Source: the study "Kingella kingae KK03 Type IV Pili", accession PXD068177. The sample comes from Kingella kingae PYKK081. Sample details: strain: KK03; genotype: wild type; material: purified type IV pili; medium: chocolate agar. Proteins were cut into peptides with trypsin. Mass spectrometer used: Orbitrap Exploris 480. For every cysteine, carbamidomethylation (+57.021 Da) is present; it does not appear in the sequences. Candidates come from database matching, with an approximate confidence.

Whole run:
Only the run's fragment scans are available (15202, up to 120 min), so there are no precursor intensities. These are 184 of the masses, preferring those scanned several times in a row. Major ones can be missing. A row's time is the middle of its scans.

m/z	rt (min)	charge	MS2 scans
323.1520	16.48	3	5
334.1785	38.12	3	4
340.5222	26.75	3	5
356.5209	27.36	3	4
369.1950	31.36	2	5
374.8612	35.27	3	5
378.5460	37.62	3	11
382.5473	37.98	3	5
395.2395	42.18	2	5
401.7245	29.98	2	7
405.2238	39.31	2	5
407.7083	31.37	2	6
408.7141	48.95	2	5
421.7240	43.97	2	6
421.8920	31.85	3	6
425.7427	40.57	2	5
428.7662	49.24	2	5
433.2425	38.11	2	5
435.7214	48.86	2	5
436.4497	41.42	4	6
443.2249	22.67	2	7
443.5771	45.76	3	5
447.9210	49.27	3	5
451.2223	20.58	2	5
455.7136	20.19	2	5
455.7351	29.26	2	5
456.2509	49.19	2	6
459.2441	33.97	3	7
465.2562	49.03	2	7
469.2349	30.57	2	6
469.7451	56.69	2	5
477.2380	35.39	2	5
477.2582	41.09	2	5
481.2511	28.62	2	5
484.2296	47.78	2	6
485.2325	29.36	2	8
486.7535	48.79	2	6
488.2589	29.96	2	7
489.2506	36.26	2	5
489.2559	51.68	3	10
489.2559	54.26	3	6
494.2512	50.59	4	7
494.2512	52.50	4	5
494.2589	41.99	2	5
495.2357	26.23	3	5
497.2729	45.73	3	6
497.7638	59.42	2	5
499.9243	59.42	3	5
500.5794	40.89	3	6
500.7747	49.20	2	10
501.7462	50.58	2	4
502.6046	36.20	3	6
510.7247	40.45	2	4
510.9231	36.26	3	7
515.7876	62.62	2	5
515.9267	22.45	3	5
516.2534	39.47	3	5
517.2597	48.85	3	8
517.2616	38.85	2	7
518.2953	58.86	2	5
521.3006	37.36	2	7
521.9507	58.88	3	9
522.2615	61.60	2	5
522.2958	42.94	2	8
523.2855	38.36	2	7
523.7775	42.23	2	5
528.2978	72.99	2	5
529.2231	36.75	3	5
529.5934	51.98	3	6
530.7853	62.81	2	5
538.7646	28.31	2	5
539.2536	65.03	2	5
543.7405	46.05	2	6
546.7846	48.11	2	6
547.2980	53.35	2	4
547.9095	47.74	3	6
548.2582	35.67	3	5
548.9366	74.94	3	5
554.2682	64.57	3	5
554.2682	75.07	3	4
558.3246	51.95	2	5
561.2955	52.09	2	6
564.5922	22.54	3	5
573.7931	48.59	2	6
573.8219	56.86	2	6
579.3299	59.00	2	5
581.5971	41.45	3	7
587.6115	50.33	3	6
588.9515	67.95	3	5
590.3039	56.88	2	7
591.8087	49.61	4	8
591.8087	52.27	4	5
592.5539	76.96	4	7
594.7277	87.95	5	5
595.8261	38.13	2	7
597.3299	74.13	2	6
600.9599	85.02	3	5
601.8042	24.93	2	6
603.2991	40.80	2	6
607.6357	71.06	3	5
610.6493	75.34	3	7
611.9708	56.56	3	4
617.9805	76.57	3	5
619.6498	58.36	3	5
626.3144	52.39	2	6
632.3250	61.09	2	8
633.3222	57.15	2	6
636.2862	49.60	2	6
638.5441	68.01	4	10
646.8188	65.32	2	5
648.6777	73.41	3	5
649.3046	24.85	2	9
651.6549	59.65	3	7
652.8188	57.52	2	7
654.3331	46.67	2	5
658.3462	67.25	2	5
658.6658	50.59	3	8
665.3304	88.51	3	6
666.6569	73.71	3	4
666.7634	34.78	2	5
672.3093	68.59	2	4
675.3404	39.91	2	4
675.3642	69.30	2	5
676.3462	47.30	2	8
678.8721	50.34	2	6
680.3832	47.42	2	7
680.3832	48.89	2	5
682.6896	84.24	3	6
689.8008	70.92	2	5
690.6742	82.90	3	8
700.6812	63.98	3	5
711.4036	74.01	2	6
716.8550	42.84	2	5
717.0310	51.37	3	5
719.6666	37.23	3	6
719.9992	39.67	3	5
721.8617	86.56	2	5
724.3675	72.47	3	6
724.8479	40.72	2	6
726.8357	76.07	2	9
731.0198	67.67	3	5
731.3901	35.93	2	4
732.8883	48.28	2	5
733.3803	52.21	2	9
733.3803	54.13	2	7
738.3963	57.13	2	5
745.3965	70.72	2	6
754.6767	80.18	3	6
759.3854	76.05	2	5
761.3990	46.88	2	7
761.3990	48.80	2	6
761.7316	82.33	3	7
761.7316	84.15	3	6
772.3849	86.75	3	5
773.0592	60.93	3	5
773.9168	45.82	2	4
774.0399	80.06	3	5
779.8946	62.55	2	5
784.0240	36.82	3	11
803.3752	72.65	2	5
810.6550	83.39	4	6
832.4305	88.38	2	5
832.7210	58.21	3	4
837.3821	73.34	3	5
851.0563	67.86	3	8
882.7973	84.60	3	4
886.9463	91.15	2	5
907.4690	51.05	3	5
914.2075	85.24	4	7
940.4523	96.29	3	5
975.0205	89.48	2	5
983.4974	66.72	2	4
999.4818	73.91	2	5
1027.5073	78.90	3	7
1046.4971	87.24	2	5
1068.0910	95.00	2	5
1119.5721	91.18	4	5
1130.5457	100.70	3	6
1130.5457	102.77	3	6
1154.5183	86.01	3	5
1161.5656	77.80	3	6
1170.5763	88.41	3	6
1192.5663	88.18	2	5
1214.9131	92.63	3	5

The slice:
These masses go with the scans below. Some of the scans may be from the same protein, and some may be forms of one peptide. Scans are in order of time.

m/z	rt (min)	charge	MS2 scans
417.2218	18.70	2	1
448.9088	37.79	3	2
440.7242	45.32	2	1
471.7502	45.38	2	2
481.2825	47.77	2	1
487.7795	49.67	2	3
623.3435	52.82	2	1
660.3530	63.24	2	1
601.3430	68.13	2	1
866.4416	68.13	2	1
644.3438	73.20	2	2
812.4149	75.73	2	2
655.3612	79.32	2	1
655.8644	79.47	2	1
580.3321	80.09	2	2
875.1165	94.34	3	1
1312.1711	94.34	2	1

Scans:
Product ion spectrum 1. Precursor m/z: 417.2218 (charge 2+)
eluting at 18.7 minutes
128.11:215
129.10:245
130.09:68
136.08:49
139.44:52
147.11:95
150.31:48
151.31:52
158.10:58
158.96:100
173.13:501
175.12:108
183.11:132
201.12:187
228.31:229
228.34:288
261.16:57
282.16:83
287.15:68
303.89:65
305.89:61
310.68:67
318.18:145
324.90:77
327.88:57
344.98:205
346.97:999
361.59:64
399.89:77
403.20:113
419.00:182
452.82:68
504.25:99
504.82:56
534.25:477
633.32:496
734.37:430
Assignments:
| m/z | ion |
|---|---|
| 129.10 | y1-H2O |
| 130.09 | y1-NH3 |
| 147.11 | y1 |
| 173.13 | a2 |
| 183.11 | b2-H2O |
| 201.12 | b2 |
| 261.16 | y2 |
| 318.18 | y3 |
| 534.25 | y5 |
| 633.32 | y6 |
| 734.37 | y7 |
Peptide: VTVSEGNK, probability 0.99
Protein: Serralysin (NCTC10529_01671, A0AAX2J4U5)

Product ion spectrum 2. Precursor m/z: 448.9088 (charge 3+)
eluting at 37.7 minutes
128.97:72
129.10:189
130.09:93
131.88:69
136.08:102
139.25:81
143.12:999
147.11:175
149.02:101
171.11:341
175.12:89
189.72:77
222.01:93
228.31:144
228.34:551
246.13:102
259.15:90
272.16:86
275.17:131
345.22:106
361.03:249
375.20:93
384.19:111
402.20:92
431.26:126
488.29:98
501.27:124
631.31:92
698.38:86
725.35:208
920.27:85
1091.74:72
Assignments:
| m/z | ion |
|---|---|
| 129.10 | y1-H2O |
| 130.09 | y1-NH3 |
| 147.11 | y1 |
| 375.20 | y3 |
| 384.19 | b4-H2O |
| 402.20 | b4 |
| 488.29 | y4 |
| 501.27 | b5 |
| 698.38 | y6-NH3 |
Peptide: KGDTVELNINNK, probability 0.90
Protein: Serralysin (NCTC10529_01671, A0AAX2J4U5)

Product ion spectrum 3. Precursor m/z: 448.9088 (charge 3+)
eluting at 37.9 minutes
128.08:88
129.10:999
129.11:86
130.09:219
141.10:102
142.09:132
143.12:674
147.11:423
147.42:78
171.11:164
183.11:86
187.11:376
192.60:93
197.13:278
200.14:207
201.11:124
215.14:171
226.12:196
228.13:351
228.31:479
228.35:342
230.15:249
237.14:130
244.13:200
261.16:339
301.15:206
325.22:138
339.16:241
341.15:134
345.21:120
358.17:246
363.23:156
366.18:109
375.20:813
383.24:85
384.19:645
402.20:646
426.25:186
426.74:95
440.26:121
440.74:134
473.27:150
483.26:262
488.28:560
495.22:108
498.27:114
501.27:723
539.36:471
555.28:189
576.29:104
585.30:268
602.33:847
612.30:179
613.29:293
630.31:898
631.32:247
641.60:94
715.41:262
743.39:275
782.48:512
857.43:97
Same precursor as scan 2 and at about the same time. The peaks in common include that scan's b4, b5, y1, y3 and y4.
Assignments:
| m/z | ion |
|---|---|
| 129.10 | y1-H2O |
| 130.09 | y1-NH3 |
| 147.11 | y1 |
| 192.60 | b4-H2O 2+ |
| 200.14 | internal LN-CO |
| 228.13 | internal LN |
| 244.13 | y2-NH3 |
| 261.16 | y2 |
| 301.15 | b3 |
| 358.17 | y3-NH3 |
| 375.20 | y3 |
| 384.19 | b4-H2O |
| 402.20 | b4 |
| 473.27 | a5 |
| 483.26 | b5-H2O |
| 488.28 | y4 |
| 501.27 | b5 |
| 585.30 | y5-NH3 |
| 602.33 | y5 |
| 612.30 | b6-H2O |
| 613.29 | b6-NH3 |
| 630.31 | b6 |
| 715.41 | y6 |
| 743.39 | b7 |
Peptide: KGDTVELNINNK, probability 0.99
Protein: Serralysin (NCTC10529_01671, A0AAX2J4U5)

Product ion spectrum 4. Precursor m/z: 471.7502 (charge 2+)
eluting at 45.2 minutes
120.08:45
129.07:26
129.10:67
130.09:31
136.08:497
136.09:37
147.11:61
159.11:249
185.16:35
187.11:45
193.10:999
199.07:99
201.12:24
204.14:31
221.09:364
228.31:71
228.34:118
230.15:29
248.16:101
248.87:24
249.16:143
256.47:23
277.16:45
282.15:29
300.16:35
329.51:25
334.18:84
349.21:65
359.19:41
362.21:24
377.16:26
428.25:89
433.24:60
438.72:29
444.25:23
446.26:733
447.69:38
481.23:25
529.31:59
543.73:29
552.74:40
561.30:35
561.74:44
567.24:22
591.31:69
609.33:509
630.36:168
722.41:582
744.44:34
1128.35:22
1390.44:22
Assignments:
| m/z | ion |
|---|---|
| 129.10 | y1-H2O |
| 130.09 | y1-NH3 |
| 136.08 | Imm-Y |
| 147.11 | y1 |
| 193.10 | a2 |
| 221.09 | b2 |
| 230.15 | y2-H2O |
| 248.16 | y2 |
| 249.16 | internal YL-CO |
| 277.16 | internal YL |
| 282.15 | internal PTT-H2O |
| 300.16 | internal PTT |
| 334.18 | b3 |
| 349.21 | y3 |
| 428.25 | y4-H2O |
| 446.26 | y4 |
| 591.31 | y5-H2O |
| 609.33 | y5 |
| 722.41 | y6 |
Peptide: GYLYPTTK, probability 0.99
Protein: Serralysin (NCTC10529_01671, A0AAX2J4U5)

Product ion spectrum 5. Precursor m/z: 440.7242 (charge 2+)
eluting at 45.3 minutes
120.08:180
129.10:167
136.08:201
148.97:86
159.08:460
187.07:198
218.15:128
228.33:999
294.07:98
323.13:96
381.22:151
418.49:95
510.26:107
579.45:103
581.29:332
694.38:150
Assignments:
| m/z | ion |
|---|---|
| 129.10 | y1-H2O |
| 136.08 | Imm-Y |
| 159.08 | a2 |
| 187.07 | b2 |
| 218.15 | y2 |
| 381.22 | y3 |
| 510.26 | y4 |
| 581.29 | y5 |
| 694.38 | y6 |
Peptide: DALAEYAK, probability 0.99
Protein: Serralysin (NCTC10529_01671, A0AAX2J4U5)

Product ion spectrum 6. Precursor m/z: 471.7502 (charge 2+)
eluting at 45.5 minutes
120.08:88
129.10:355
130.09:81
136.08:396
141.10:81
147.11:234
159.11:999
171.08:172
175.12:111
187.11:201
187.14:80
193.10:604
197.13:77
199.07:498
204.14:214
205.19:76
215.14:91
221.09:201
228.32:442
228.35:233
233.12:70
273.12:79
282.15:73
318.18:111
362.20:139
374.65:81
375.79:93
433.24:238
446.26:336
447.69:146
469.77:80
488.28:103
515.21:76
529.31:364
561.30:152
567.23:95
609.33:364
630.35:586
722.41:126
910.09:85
The same precursor as scan 4 and at about the same time. Recurring here: that scan's b2, y1, y4, y5 and y6.
Assignments:
| m/z | ion |
|---|---|
| 129.10 | y1-H2O |
| 130.09 | y1-NH3 |
| 136.08 | Imm-Y |
| 147.11 | y1 |
| 193.10 | a2 |
| 221.09 | b2 |
| 446.26 | y4 |
| 609.33 | y5 |
| 722.41 | y6 |
Peptide: GYLYPTTK, probability 0.95
Protein: Serralysin (NCTC10529_01671, A0AAX2J4U5)

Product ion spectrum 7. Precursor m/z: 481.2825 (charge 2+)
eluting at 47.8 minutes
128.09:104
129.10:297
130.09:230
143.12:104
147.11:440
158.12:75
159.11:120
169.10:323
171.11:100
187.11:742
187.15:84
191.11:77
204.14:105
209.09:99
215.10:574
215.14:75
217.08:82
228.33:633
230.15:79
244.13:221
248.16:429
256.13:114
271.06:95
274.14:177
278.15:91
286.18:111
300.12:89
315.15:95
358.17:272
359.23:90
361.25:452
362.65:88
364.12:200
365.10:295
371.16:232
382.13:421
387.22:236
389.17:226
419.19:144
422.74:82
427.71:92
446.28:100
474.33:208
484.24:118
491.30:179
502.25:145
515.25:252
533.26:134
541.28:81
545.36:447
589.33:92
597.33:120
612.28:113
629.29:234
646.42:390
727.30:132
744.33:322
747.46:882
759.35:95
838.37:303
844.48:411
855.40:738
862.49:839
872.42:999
Assignments:
| m/z | ion |
|---|---|
| 129.10 | y1-H2O |
| 130.09 | y1-NH3 |
| 147.11 | y1 |
| 187.11 | a2 |
| 215.10 | b2 |
| 230.15 | y2-H2O |
| 248.16 | y2 |
| 256.13 | internal TTA-H2O |
| 274.14 | internal TTA |
| 286.18 | internal TAI |
| 361.25 | y3 |
| 387.22 | internal TTAI |
| 389.17 | internal DTTA |
| 422.74 | y8-H2O 2+ |
| 474.33 | y4 |
| 545.36 | y5 |
| 646.42 | y6 |
| 747.46 | y7 |
| 844.48 | y8-H2O |
| 862.49 | y8 |
Peptide: VDTTAIITK, probability 0.99
Protein: Serralysin (NCTC10529_01671, A0AAX2J4U5)

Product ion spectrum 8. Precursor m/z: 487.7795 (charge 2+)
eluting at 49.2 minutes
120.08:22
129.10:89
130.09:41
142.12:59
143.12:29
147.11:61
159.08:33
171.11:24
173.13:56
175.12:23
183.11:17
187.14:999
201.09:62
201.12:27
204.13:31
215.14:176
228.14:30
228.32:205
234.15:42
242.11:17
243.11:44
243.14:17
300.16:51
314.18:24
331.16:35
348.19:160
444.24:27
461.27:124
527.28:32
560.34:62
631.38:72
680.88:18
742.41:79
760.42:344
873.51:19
Assignments:
| m/z | ion |
|---|---|
| 129.10 | y1-H2O |
| 130.09 | y1-NH3 |
| 143.12 | internal AV-CO |
| 147.11 | y1 |
| 171.11 | internal AV |
| 187.14 | a2 |
| 201.09 | internal EA |
| 215.14 | b2 |
| 234.15 | y2 |
| 300.16 | internal EAV |
| 331.16 | y3-NH3 |
| 348.19 | y3 |
| 444.24 | y4-NH3 |
| 461.27 | y4 |
| 560.34 | y5 |
| 631.38 | y6 |
| 742.41 | y7-H2O |
| 760.42 | y7 |
| 873.51 | y8 |
Peptide: TIEAVLNSK, probability 0.99
Protein: Serralysin (NCTC10529_01671, A0AAX2J4U5)

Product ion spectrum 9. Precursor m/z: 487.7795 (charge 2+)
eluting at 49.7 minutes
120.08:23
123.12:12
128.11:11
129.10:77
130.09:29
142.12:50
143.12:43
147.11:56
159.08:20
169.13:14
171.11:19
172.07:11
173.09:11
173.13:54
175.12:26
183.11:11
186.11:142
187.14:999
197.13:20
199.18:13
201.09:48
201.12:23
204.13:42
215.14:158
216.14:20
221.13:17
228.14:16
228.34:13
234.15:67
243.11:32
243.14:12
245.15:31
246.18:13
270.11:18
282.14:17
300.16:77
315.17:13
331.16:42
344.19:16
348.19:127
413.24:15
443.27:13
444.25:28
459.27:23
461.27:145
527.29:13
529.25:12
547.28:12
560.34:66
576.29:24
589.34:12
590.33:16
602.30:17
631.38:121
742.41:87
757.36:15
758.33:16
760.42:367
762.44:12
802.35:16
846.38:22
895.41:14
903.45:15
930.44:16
Same precursor as scan 8. The peaks in common include scan 8's b2, y1, y2, y3, y4, y5, y6 and y7.
Assignments:
| m/z | ion |
|---|---|
| 129.10 | y1-H2O |
| 130.09 | y1-NH3 |
| 143.12 | internal AV-CO |
| 147.11 | y1 |
| 171.11 | internal AV |
| 173.09 | internal EA-CO |
| 187.14 | a2 |
| 197.13 | b2-H2O |
| 201.09 | internal EA |
| 215.14 | b2 |
| 216.14 | y2-H2O |
| 228.14 | internal LN |
| 234.15 | y2 |
| 243.14 | internal IE |
| 282.14 | internal EAV-H2O |
| 300.16 | internal EAV |
| 315.17 | internal LNS |
| 331.16 | y3-NH3 |
| 344.19 | b3 |
| 348.19 | y3 |
| 413.24 | internal IEAV |
| 443.27 | y4-H2O |
| 444.25 | y4-NH3 |
| 461.27 | y4 |
| 560.34 | y5 |
| 631.38 | y6 |
| 742.41 | y7-H2O |
| 760.42 | y7 |
Peptide: TIEAVLNSK, probability 0.99
Protein: Serralysin (NCTC10529_01671, A0AAX2J4U5)

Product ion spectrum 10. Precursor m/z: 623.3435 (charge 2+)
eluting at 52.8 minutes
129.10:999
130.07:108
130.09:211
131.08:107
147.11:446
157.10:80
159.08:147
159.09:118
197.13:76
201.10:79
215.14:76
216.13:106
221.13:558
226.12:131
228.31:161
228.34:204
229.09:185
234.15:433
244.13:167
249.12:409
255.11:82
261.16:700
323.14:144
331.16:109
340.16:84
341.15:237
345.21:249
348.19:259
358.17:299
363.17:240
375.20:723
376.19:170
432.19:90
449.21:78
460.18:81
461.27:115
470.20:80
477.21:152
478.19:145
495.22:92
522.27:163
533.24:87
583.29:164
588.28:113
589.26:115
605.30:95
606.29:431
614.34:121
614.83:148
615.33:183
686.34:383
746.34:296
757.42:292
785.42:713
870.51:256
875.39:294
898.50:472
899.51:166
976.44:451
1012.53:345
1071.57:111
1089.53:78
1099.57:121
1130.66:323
Against scan 8, this peptide measures about 271.13 Da heavier. The peaks in common include scan 8's y1, y2, y3 and y4.
Assignments:
| m/z | ion |
|---|---|
| 129.10 | y1-H2O |
| 130.09 | y1-NH3 |
| 147.11 | y1 |
| 216.13 | y2-H2O |
| 234.15 | y2 |
| 255.11 | b2-NH3 |
| 331.16 | y3-NH3 |
| 348.19 | y3 |
| 461.27 | y4 |
| 614.34 | p-H2O 2+ |
| 614.83 | p-NH3 2+ |
| 686.34 | b6 |
| 757.42 | a7 |
| 785.42 | b7 |
| 870.51 | a8 |
| 898.50 | b8 |
| 1012.53 | b9 |
| 1071.57 | a10 |
| 1099.57 | b10 |
| 1130.66 | y10 |
Peptide: DRTIEAVLNSK, probability 0.99
Protein: Serralysin (NCTC10529_01671, A0AAX2J4U5)

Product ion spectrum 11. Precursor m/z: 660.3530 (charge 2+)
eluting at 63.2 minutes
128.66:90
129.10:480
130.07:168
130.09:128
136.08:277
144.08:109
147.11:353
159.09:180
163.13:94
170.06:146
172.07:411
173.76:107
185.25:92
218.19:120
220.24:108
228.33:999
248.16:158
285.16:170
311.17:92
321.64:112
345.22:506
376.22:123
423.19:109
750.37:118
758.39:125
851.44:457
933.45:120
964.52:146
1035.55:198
Assignments:
| m/z | ion |
|---|---|
| 129.10 | y1-H2O |
| 130.09 | y1-NH3 |
| 147.11 | y1 |
| 172.07 | b2 |
| 285.16 | b3 |
| 376.22 | y4 |
| 758.39 | b8 |
| 851.44 | y9 |
| 964.52 | y10 |
| 1035.55 | y11 |
Peptide: GNIAITGMVSGTAK, probability 0.99
Protein: Serralysin (NCTC10529_01671, A0AAX2J4U5)

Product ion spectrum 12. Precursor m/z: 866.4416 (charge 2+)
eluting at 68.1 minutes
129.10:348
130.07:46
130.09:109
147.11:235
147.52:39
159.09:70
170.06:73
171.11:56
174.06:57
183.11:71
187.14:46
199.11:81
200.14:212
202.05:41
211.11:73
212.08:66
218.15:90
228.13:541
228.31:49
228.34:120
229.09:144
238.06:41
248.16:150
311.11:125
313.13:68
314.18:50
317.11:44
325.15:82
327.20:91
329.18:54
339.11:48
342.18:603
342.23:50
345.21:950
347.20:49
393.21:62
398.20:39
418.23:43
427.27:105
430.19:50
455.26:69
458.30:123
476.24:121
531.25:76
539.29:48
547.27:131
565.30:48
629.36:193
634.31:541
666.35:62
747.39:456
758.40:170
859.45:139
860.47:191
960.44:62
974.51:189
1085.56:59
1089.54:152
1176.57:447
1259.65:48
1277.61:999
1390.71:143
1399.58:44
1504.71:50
Assignments:
| m/z | ion |
|---|---|
| 129.10 | y1-H2O |
| 130.09 | y1-NH3 |
| 147.11 | y1 |
| 200.14 | a2 |
| 211.11 | b2-NH3 |
| 218.15 | y2 |
| 228.13 | b2 |
| 229.09 | internal NN |
| 314.18 | a3 |
| 317.11 | internal SDN |
| 325.15 | b3-NH3 |
| 329.18 | y3-H2O |
| 342.18 | b3 |
| 347.20 | y3 |
| 427.27 | a4 |
| 430.19 | internal SDNI |
| 455.26 | b4 |
| 476.24 | y4 |
| 539.29 | b5-NH3 |
| 547.27 | y5 |
| 634.31 | y6 |
| 747.39 | y7 |
| 860.47 | y8 |
| 974.51 | y9 |
| 1089.54 | y10 |
| 1176.57 | y11 |
| 1277.61 | y12 |
| 1390.71 | y13 |
Peptide: LNNLTSDNIISAEEAK, probability 0.99
Protein: Serralysin (NCTC10529_01671, A0AAX2J4U5)

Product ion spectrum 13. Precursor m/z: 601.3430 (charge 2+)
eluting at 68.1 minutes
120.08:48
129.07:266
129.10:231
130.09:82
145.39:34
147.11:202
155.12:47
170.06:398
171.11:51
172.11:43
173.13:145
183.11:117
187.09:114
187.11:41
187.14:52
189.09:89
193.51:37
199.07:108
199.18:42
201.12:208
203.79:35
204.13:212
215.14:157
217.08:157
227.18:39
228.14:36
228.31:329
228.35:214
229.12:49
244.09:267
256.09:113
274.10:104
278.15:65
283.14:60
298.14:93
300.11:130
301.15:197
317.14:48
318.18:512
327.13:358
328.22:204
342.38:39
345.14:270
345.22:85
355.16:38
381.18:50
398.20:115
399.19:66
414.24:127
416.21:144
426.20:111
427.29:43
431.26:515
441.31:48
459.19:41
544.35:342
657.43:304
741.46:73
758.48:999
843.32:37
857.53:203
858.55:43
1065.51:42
Assignments:
| m/z | ion |
|---|---|
| 129.07 | b2 |
| 129.10 | y1-H2O |
| 130.09 | y1-NH3 |
| 147.11 | y1 |
| 173.13 | internal TV-CO |
| 183.11 | internal TV-H2O |
| 187.11 | y2-NH3 |
| 187.14 | internal TL-CO |
| 189.09 | internal DT-CO |
| 199.07 | internal DT-H2O |
| 199.18 | internal LI-CO |
| 201.12 | internal TV |
| 204.13 | y2 |
| 215.14 | internal TL |
| 217.08 | internal DT |
| 227.18 | internal LI |
| 228.14 | internal IN |
| 244.09 | b3 |
| 256.09 | internal GDT-H2O |
| 274.10 | internal GDT |
| 301.15 | y3-NH3 |
| 317.14 | a4 |
| 318.18 | y3 |
| 327.13 | b4-H2O |
| 328.22 | internal TLI |
| 345.14 | b4 |
| 414.24 | y4-NH3 |
| 426.20 | b5-H2O |
| 427.29 | internal VTLI |
| 431.26 | y4 |
| 441.31 | internal TLII |
| 544.35 | y5 |
| 657.43 | y6 |
| 741.46 | y7-NH3 |
| 758.48 | y7 |
Peptide: AGDTVTLIINGK, probability 0.99
Protein: Serralysin (NCTC10529_01671, A0AAX2J4U5)

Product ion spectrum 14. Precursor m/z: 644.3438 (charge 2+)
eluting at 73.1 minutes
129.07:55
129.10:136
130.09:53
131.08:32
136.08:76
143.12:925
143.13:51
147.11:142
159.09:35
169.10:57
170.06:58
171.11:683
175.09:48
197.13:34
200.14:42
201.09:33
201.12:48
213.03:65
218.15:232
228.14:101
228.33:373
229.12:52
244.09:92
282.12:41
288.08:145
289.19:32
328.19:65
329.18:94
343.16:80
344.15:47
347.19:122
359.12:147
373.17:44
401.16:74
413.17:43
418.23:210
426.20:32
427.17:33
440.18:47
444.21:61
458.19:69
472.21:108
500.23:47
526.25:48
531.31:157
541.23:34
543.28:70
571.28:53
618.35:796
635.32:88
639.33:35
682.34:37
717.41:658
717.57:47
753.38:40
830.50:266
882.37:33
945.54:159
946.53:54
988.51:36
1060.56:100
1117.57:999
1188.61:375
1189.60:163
Assignments:
| m/z | ion |
|---|---|
| 129.07 | internal AG |
| 129.10 | y1-H2O |
| 130.09 | y1-NH3 |
| 143.12 | a2 |
| 147.11 | y1 |
| 171.11 | b2 |
| 200.14 | a3 |
| 201.09 | internal AE |
| 201.12 | y2-NH3 |
| 218.15 | y2 |
| 228.14 | b3 |
| 229.12 | internal DL |
| 244.09 | internal AGD |
| 288.08 | internal GDD |
| 328.19 | internal DLV |
| 329.18 | y3-H2O |
| 343.16 | b4 |
| 344.15 | internal DDL |
| 347.19 | y3 |
| 359.12 | internal AGDD |
| 418.23 | y4 |
| 440.18 | b5-H2O |
| 458.19 | b5 |
| 531.31 | y5 |
| 543.28 | a6 |
| 571.28 | b6 |
| 618.35 | y6 |
| 717.41 | y7 |
| 830.50 | y8 |
| 945.54 | y9 |
| 1060.56 | y10 |
| 1117.57 | y11 |
| 1188.61 | y12 |
Peptide: VAGDDLVSLAEAK, probability 0.99
Protein: Serralysin (NCTC10529_01671, A0AAX2J4U5)

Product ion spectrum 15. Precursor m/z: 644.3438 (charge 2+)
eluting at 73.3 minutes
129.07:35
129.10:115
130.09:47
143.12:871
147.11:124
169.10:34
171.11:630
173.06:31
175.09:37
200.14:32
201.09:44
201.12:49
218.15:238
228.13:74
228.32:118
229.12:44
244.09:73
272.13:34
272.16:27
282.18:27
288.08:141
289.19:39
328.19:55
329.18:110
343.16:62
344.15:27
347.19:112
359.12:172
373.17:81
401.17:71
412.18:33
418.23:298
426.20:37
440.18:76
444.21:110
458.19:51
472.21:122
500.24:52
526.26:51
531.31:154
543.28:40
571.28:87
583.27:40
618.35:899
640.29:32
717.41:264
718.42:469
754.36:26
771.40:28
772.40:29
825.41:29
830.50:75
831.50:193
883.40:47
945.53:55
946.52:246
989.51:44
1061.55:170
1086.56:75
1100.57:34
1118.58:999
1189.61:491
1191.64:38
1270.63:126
The same precursor as scan 14 and at about the same time. The peaks in common include that scan's y2, y3, y4, y5, y6, y7, y8 and y9.
Assignments:
| m/z | ion |
|---|---|
| 129.07 | internal AG |
| 129.10 | y1-H2O |
| 130.09 | y1-NH3 |
| 143.12 | a2 |
| 147.11 | y1 |
| 171.11 | b2 |
| 173.06 | internal GD |
| 200.14 | a3 |
| 201.09 | internal AE |
| 201.12 | y2-NH3 |
| 218.15 | y2 |
| 228.13 | b3 |
| 229.12 | internal DL |
| 244.09 | internal AGD |
| 272.13 | internal AEA |
| 272.16 | internal SLA |
| 288.08 | internal GDD |
| 328.19 | internal DLV |
| 329.18 | y3-H2O |
| 343.16 | b4 |
| 347.19 | y3 |
| 359.12 | internal AGDD |
| 401.17 | internal GDDL |
| 418.23 | y4 |
| 440.18 | b5-H2O |
| 458.19 | b5 |
| 531.31 | y5 |
| 543.28 | a6 |
| 571.28 | b6 |
| 618.35 | y6 |
| 717.41 | y7 |
| 830.50 | y8 |
| 945.53 | y9 |
Peptide: VAGDDLVSLAEAK, probability 0.99
Protein: Serralysin (NCTC10529_01671, A0AAX2J4U5)

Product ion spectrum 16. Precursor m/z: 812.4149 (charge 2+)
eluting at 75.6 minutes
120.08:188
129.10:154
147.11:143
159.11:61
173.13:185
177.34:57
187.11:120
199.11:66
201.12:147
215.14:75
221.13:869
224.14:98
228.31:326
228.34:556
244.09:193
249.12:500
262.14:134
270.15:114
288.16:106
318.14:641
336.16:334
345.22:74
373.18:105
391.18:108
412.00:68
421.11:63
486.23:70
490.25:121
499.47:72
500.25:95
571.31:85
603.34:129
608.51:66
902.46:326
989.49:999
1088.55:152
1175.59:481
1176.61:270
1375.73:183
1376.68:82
Assignments:
| m/z | ion |
|---|---|
| 120.08 | Imm-F |
| 129.10 | y1-H2O |
| 147.11 | y1 |
| 159.11 | internal SV-CO |
| 173.13 | internal SI-CO |
| 187.11 | internal SV |
| 201.12 | internal SI |
| 221.13 | a2 |
| 249.12 | b2 |
| 262.14 | y2 |
| 270.15 | internal SIS-H2O |
| 288.16 | internal SIS |
| 318.14 | b3-H2O |
| 336.16 | b3 |
| 373.18 | y3-H2O |
| 391.18 | y3 |
| 490.25 | y4 |
| 603.34 | y5 |
| 902.46 | y8 |
| 989.49 | y9 |
| 1088.55 | y10 |
| 1175.59 | y11 |
| 1375.73 | y13 |
Peptide: TFSISVSGNQLVEDK, probability 0.99
Protein: Serralysin (NCTC10529_01671, A0AAX2J4U5)

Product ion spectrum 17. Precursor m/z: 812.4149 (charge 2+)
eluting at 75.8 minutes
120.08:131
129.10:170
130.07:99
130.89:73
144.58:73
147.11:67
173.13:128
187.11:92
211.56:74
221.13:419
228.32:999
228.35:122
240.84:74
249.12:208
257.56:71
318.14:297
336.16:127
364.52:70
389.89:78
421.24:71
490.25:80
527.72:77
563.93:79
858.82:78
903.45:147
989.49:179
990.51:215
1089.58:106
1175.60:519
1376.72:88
Same precursor as scan 16 and at about the same time. Recurring here: that scan's b2, b3, y1, y4, y9 and y11.
Assignments:
| m/z | ion |
|---|---|
| 120.08 | Imm-F |
| 129.10 | y1-H2O |
| 147.11 | y1 |
| 187.11 | internal SV |
| 221.13 | a2 |
| 249.12 | b2 |
| 318.14 | b3-H2O |
| 336.16 | b3 |
| 490.25 | y4 |
| 989.49 | y9 |
| 1175.60 | y11 |
Peptide: TFSISVSGNQLVEDK, probability 0.90
Protein: Serralysin (NCTC10529_01671, A0AAX2J4U5)

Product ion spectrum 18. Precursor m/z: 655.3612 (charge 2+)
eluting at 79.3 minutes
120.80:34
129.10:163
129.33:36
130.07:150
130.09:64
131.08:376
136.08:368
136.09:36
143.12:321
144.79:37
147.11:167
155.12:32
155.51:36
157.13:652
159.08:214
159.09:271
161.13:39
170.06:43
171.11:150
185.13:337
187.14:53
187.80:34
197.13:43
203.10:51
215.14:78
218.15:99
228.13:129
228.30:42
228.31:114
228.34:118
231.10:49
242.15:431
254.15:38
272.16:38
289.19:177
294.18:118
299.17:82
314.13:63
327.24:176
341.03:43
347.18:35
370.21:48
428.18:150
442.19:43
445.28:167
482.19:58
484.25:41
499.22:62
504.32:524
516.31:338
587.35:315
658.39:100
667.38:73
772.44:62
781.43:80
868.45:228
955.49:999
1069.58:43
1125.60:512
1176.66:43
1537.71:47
Assignments:
| m/z | ion |
|---|---|
| 129.10 | y1-H2O |
| 130.09 | y1-NH3 |
| 136.08 | Imm-Y |
| 143.12 | internal LG-CO |
| 147.11 | y1 |
| 157.13 | a2 |
| 171.11 | internal LG |
| 185.13 | b2 |
| 242.15 | b3 |
| 294.18 | y2 |
| 504.32 | y4 |
| 667.38 | y5 |
| 781.43 | y6 |
| 868.45 | y7 |
| 955.49 | y8 |
| 1125.60 | y10 |
Peptide: ALGISSNYPIFK, probability 0.99
Protein: Serralysin (NCTC10529_01671, A0AAX2J4U5)

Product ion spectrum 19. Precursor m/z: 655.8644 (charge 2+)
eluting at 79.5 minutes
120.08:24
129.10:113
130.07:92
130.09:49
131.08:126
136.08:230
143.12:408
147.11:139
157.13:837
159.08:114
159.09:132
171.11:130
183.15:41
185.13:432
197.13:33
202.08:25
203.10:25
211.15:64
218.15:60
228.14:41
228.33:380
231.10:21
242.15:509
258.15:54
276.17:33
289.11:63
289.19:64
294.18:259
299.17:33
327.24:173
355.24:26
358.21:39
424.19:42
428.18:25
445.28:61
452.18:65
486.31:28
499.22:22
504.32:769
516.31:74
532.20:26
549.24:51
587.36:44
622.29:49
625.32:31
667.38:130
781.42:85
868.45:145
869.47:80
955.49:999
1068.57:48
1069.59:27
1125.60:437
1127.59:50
Assignments:
| m/z | ion |
|---|---|
| 120.08 | Imm-F |
| 129.10 | y1-H2O |
| 130.09 | y1-NH3 |
| 136.08 | Imm-Y |
| 143.12 | internal LG-CO |
| 147.11 | y1 |
| 157.13 | a2 |
| 171.11 | internal LG |
| 183.15 | internal PI-CO |
| 185.13 | b2 |
| 202.08 | internal SN |
| 211.15 | internal PI |
| 242.15 | b3 |
| 258.15 | internal GIS |
| 276.17 | y2-H2O |
| 289.11 | internal SSN |
| 294.18 | y2 |
| 327.24 | a4 |
| 355.24 | b4 |
| 358.21 | internal PIF |
| 452.18 | internal SSNY |
| 486.31 | y4-H2O |
| 504.32 | y4 |
| 667.38 | y5 |
| 781.42 | y6 |
| 868.45 | y7 |
| 955.49 | y8 |
| 1068.57 | y9 |
| 1125.60 | y10 |
Peptide: ALGISSNYPIFK selected as M+1, probability 0.99
Protein: Serralysin (NCTC10529_01671, A0AAX2J4U5)

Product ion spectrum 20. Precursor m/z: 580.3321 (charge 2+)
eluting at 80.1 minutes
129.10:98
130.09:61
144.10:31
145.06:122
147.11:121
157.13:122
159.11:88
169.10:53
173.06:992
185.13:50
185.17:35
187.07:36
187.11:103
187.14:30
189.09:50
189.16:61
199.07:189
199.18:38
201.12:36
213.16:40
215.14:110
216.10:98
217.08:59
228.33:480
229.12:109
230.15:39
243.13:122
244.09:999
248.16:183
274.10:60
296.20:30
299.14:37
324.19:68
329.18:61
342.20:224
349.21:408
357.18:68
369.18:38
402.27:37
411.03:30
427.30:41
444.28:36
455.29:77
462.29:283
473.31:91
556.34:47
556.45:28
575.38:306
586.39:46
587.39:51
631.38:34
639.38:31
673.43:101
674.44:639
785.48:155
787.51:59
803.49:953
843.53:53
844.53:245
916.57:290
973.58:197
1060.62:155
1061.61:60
Assignments:
| m/z | ion |
|---|---|
| 129.10 | y1-H2O |
| 130.09 | y1-NH3 |
| 145.06 | a2 |
| 147.11 | y1 |
| 157.13 | internal AI-CO |
| 173.06 | b2 |
| 185.13 | internal AI |
| 185.17 | internal VI-CO |
| 187.14 | internal LT-CO |
| 201.12 | internal EV-CO |
| 213.16 | internal VI |
| 215.14 | internal LT |
| 216.10 | a3 |
| 229.12 | internal EV |
| 230.15 | y2-H2O |
| 243.13 | internal IE |
| 244.09 | b3 |
| 248.16 | y2 |
| 324.19 | internal IEV-H2O |
| 329.18 | a4 |
| 342.20 | internal IEV |
| 349.21 | y3 |
| 357.18 | b4 |
| 444.28 | y4-H2O |
| 455.29 | internal IEVI |
| 462.29 | y4 |
| 575.38 | y5 |
| 674.44 | y6 |
| 785.48 | y7-H2O |
| 803.49 | y7 |
| 916.57 | y8 |
Peptide: DGAIEVILTTK, probability 0.99
Protein: Serralysin (NCTC10529_01671, A0AAX2J4U5)

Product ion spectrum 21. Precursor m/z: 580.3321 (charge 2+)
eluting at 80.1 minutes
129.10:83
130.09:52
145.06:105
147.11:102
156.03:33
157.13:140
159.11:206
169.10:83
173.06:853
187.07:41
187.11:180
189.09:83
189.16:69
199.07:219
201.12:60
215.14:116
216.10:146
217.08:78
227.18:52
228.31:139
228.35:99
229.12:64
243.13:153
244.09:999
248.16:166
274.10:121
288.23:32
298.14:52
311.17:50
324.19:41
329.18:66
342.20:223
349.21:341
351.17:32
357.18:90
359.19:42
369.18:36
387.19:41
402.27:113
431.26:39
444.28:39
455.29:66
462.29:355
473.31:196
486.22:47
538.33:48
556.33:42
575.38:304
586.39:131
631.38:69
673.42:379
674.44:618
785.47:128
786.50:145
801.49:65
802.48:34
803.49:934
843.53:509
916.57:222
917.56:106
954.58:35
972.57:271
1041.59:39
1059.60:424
Same precursor as scan 20 and at about the same time. The peaks in common include that scan's y1, y2, y3, y4, y5, y6, y7 and y8.
Assignments:
| m/z | ion |
|---|---|
| 129.10 | y1-H2O |
| 130.09 | y1-NH3 |
| 145.06 | a2 |
| 147.11 | y1 |
| 173.06 | b2 |
| 201.12 | internal EV-CO |
| 215.14 | internal LT |
| 216.10 | a3 |
| 227.18 | internal IL |
| 229.12 | internal EV |
| 243.13 | internal IE |
| 244.09 | b3 |
| 248.16 | y2 |
| 324.19 | internal IEV-H2O |
| 329.18 | a4 |
| 342.20 | internal IEV |
| 349.21 | y3 |
| 357.18 | b4 |
| 444.28 | y4-H2O |
| 455.29 | internal IEVI |
| 462.29 | y4 |
| 486.22 | b5 |
| 575.38 | y5 |
| 674.44 | y6 |
| 785.47 | y7-H2O |
| 803.49 | y7 |
| 916.57 | y8 |
Peptide: DGAIEVILTTK, probability 0.99
Protein: Serralysin (NCTC10529_01671, A0AAX2J4U5)

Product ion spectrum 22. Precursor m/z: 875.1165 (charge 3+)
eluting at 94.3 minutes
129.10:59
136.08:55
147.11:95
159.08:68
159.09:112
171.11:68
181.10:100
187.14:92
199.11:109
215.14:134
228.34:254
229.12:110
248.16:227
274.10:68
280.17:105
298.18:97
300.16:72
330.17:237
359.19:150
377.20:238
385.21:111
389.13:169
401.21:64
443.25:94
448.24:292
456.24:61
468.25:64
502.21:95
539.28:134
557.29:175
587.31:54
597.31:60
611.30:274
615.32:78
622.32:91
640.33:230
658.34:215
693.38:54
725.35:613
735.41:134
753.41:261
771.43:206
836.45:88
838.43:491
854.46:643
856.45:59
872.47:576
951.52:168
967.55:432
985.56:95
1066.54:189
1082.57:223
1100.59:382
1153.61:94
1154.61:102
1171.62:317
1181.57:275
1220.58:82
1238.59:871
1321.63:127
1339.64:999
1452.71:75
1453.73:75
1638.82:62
Assignments:
| m/z | ion |
|---|---|
| 129.10 | y1-H2O |
| 136.08 | Imm-Y |
| 147.11 | y1 |
| 159.08 | internal TG |
| 171.11 | a2 |
| 181.10 | b2-H2O |
| 187.14 | internal TL-CO |
| 199.11 | b2 |
| 215.14 | internal TL |
| 229.12 | internal LD |
| 248.16 | y2 |
| 274.10 | internal TGD |
| 280.17 | b3-H2O |
| 298.18 | b3 |
| 300.16 | internal LDA |
| 330.17 | internal TLD |
| 359.19 | y3-H2O |
| 377.20 | y3 |
| 385.21 | b4 |
| 389.13 | internal TGDD |
| 443.25 | internal LTLD |
| 448.24 | y4 |
| 468.25 | b5-H2O |
| 539.28 | b6-H2O |
| 557.29 | b6 |
| 611.30 | y5 |
| 640.33 | b7-H2O |
| 658.34 | b7 |
| 725.35 | y6 |
| 753.41 | b8-H2O |
| 771.43 | b8 |
| 838.43 | y7 |
| 854.46 | b9-H2O |
| 872.47 | b9 |
| 951.52 | y8 |
| 967.55 | b10-H2O |
| 985.56 | b10 |
| 1066.54 | y9 |
| 1082.57 | b11-H2O |
| 1100.59 | b11 |
| 1153.61 | b12-H2O |
| 1171.62 | b12 |
| 1181.57 | y10 |
| 1220.58 | y11-H2O |
| 1238.59 | y11 |
| 1321.63 | y12-H2O |
| 1339.64 | y12 |
Peptide: PTVSTATLTLDAITGDDLLNYAETK, probability 0.99
Protein: Serralysin (NCTC10529_01671, A0AAX2J4U5)

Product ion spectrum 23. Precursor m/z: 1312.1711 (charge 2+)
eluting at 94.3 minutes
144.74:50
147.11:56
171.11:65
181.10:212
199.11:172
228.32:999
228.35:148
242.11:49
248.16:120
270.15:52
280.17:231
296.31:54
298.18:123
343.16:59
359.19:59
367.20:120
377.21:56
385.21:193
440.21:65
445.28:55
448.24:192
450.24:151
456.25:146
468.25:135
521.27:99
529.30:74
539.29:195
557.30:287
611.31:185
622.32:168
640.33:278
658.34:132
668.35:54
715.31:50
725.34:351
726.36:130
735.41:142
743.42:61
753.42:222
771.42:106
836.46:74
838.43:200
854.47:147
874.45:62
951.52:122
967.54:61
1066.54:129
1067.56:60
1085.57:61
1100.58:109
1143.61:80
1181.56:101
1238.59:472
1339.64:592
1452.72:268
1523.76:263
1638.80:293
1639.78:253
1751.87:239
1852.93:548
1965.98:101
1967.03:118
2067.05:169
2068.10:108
Same neutral mass as scan 22, at another charge and at about the same time. The peaks in common include scan 22's y5, y6, y7, y8, y9, y10, y11 and y12.
Assignments:
| m/z | ion |
|---|---|
| 147.11 | y1 |
| 171.11 | a2 |
| 181.10 | b2-H2O |
| 199.11 | b2 |
| 248.16 | y2 |
| 280.17 | b3-H2O |
| 298.18 | b3 |
| 359.19 | y3-H2O |
| 367.20 | b4-H2O |
| 377.21 | y3 |
| 385.21 | b4 |
| 448.24 | y4 |
| 456.25 | internal DLLN |
| 468.25 | b5-H2O |
| 529.30 | a6 |
| 539.29 | b6-H2O |
| 557.30 | b6 |
| 611.31 | y5 |
| 640.33 | b7-H2O |
| 658.34 | b7 |
| 725.34 | y6 |
| 753.42 | b8-H2O |
| 771.42 | b8 |
| 838.43 | y7 |
| 854.47 | b9-H2O |
| 951.52 | y8 |
| 967.54 | b10-H2O |
| 1066.54 | y9 |
| 1100.58 | b11 |
| 1181.56 | y10 |
| 1238.59 | y11 |
| 1339.64 | y12 |
| 1452.72 | y13 |
| 1523.76 | y14 |
| 1638.80 | y15 |
| 1751.87 | y16 |
| 1852.93 | y17 |
| 1965.98 | y18 |
| 2067.05 | y19 |
Peptide: PTVSTATLTLDAITGDDLLNYAETK, probability 0.99
Protein: Serralysin (NCTC10529_01671, A0AAX2J4U5)

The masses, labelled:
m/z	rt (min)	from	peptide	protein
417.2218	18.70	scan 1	VTVSEGNK	Serralysin (A0AAX2J4U5)
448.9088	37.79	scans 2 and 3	KGDTVELNINNK	Serralysin (A0AAX2J4U5)
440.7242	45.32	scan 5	DALAEYAK	Serralysin (A0AAX2J4U5)
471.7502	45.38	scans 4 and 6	GYLYPTTK	Serralysin (A0AAX2J4U5)
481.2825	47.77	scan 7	VDTTAIITK	Serralysin (A0AAX2J4U5)
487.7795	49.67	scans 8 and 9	TIEAVLNSK	Serralysin (A0AAX2J4U5)
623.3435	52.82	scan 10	DRTIEAVLNSK	Serralysin (A0AAX2J4U5)
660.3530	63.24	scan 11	GNIAITGMVSGTAK	Serralysin (A0AAX2J4U5)
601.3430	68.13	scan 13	AGDTVTLIINGK	Serralysin (A0AAX2J4U5)
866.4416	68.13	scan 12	LNNLTSDNIISAEEAK	Serralysin (A0AAX2J4U5)
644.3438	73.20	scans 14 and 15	VAGDDLVSLAEAK	Serralysin (A0AAX2J4U5)
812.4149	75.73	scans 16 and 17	TFSISVSGNQLVEDK	Serralysin (A0AAX2J4U5)
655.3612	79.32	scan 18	ALGISSNYPIFK	Serralysin (A0AAX2J4U5)
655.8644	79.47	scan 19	ALGISSNYPIFK selected as M+1	Serralysin (A0AAX2J4U5)
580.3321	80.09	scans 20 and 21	DGAIEVILTTK	Serralysin (A0AAX2J4U5)
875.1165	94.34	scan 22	PTVSTATLTLDAITGDDLLNYAETK	Serralysin (A0AAX2J4U5)
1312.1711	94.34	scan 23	PTVSTATLTLDAITGDDLLNYAETK	Serralysin (A0AAX2J4U5)

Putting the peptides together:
- Scans 1, 2, 3, 4, 5, 6, 7, 8, 9, 10, 11, 12, 13, 14, 15, 16, 17, 18, 19, 20, 21, 22 and 23: 15 peptides of Serralysin (NCTC10529_01671, A0AAX2J4U5). These scans cover residues 7-48, 71-85, 112-120, 136-148, 163-174, 200-210, 351-375, 390-401, 405-412, 427-437, 486-493 and 555-562 of its 1113 residues.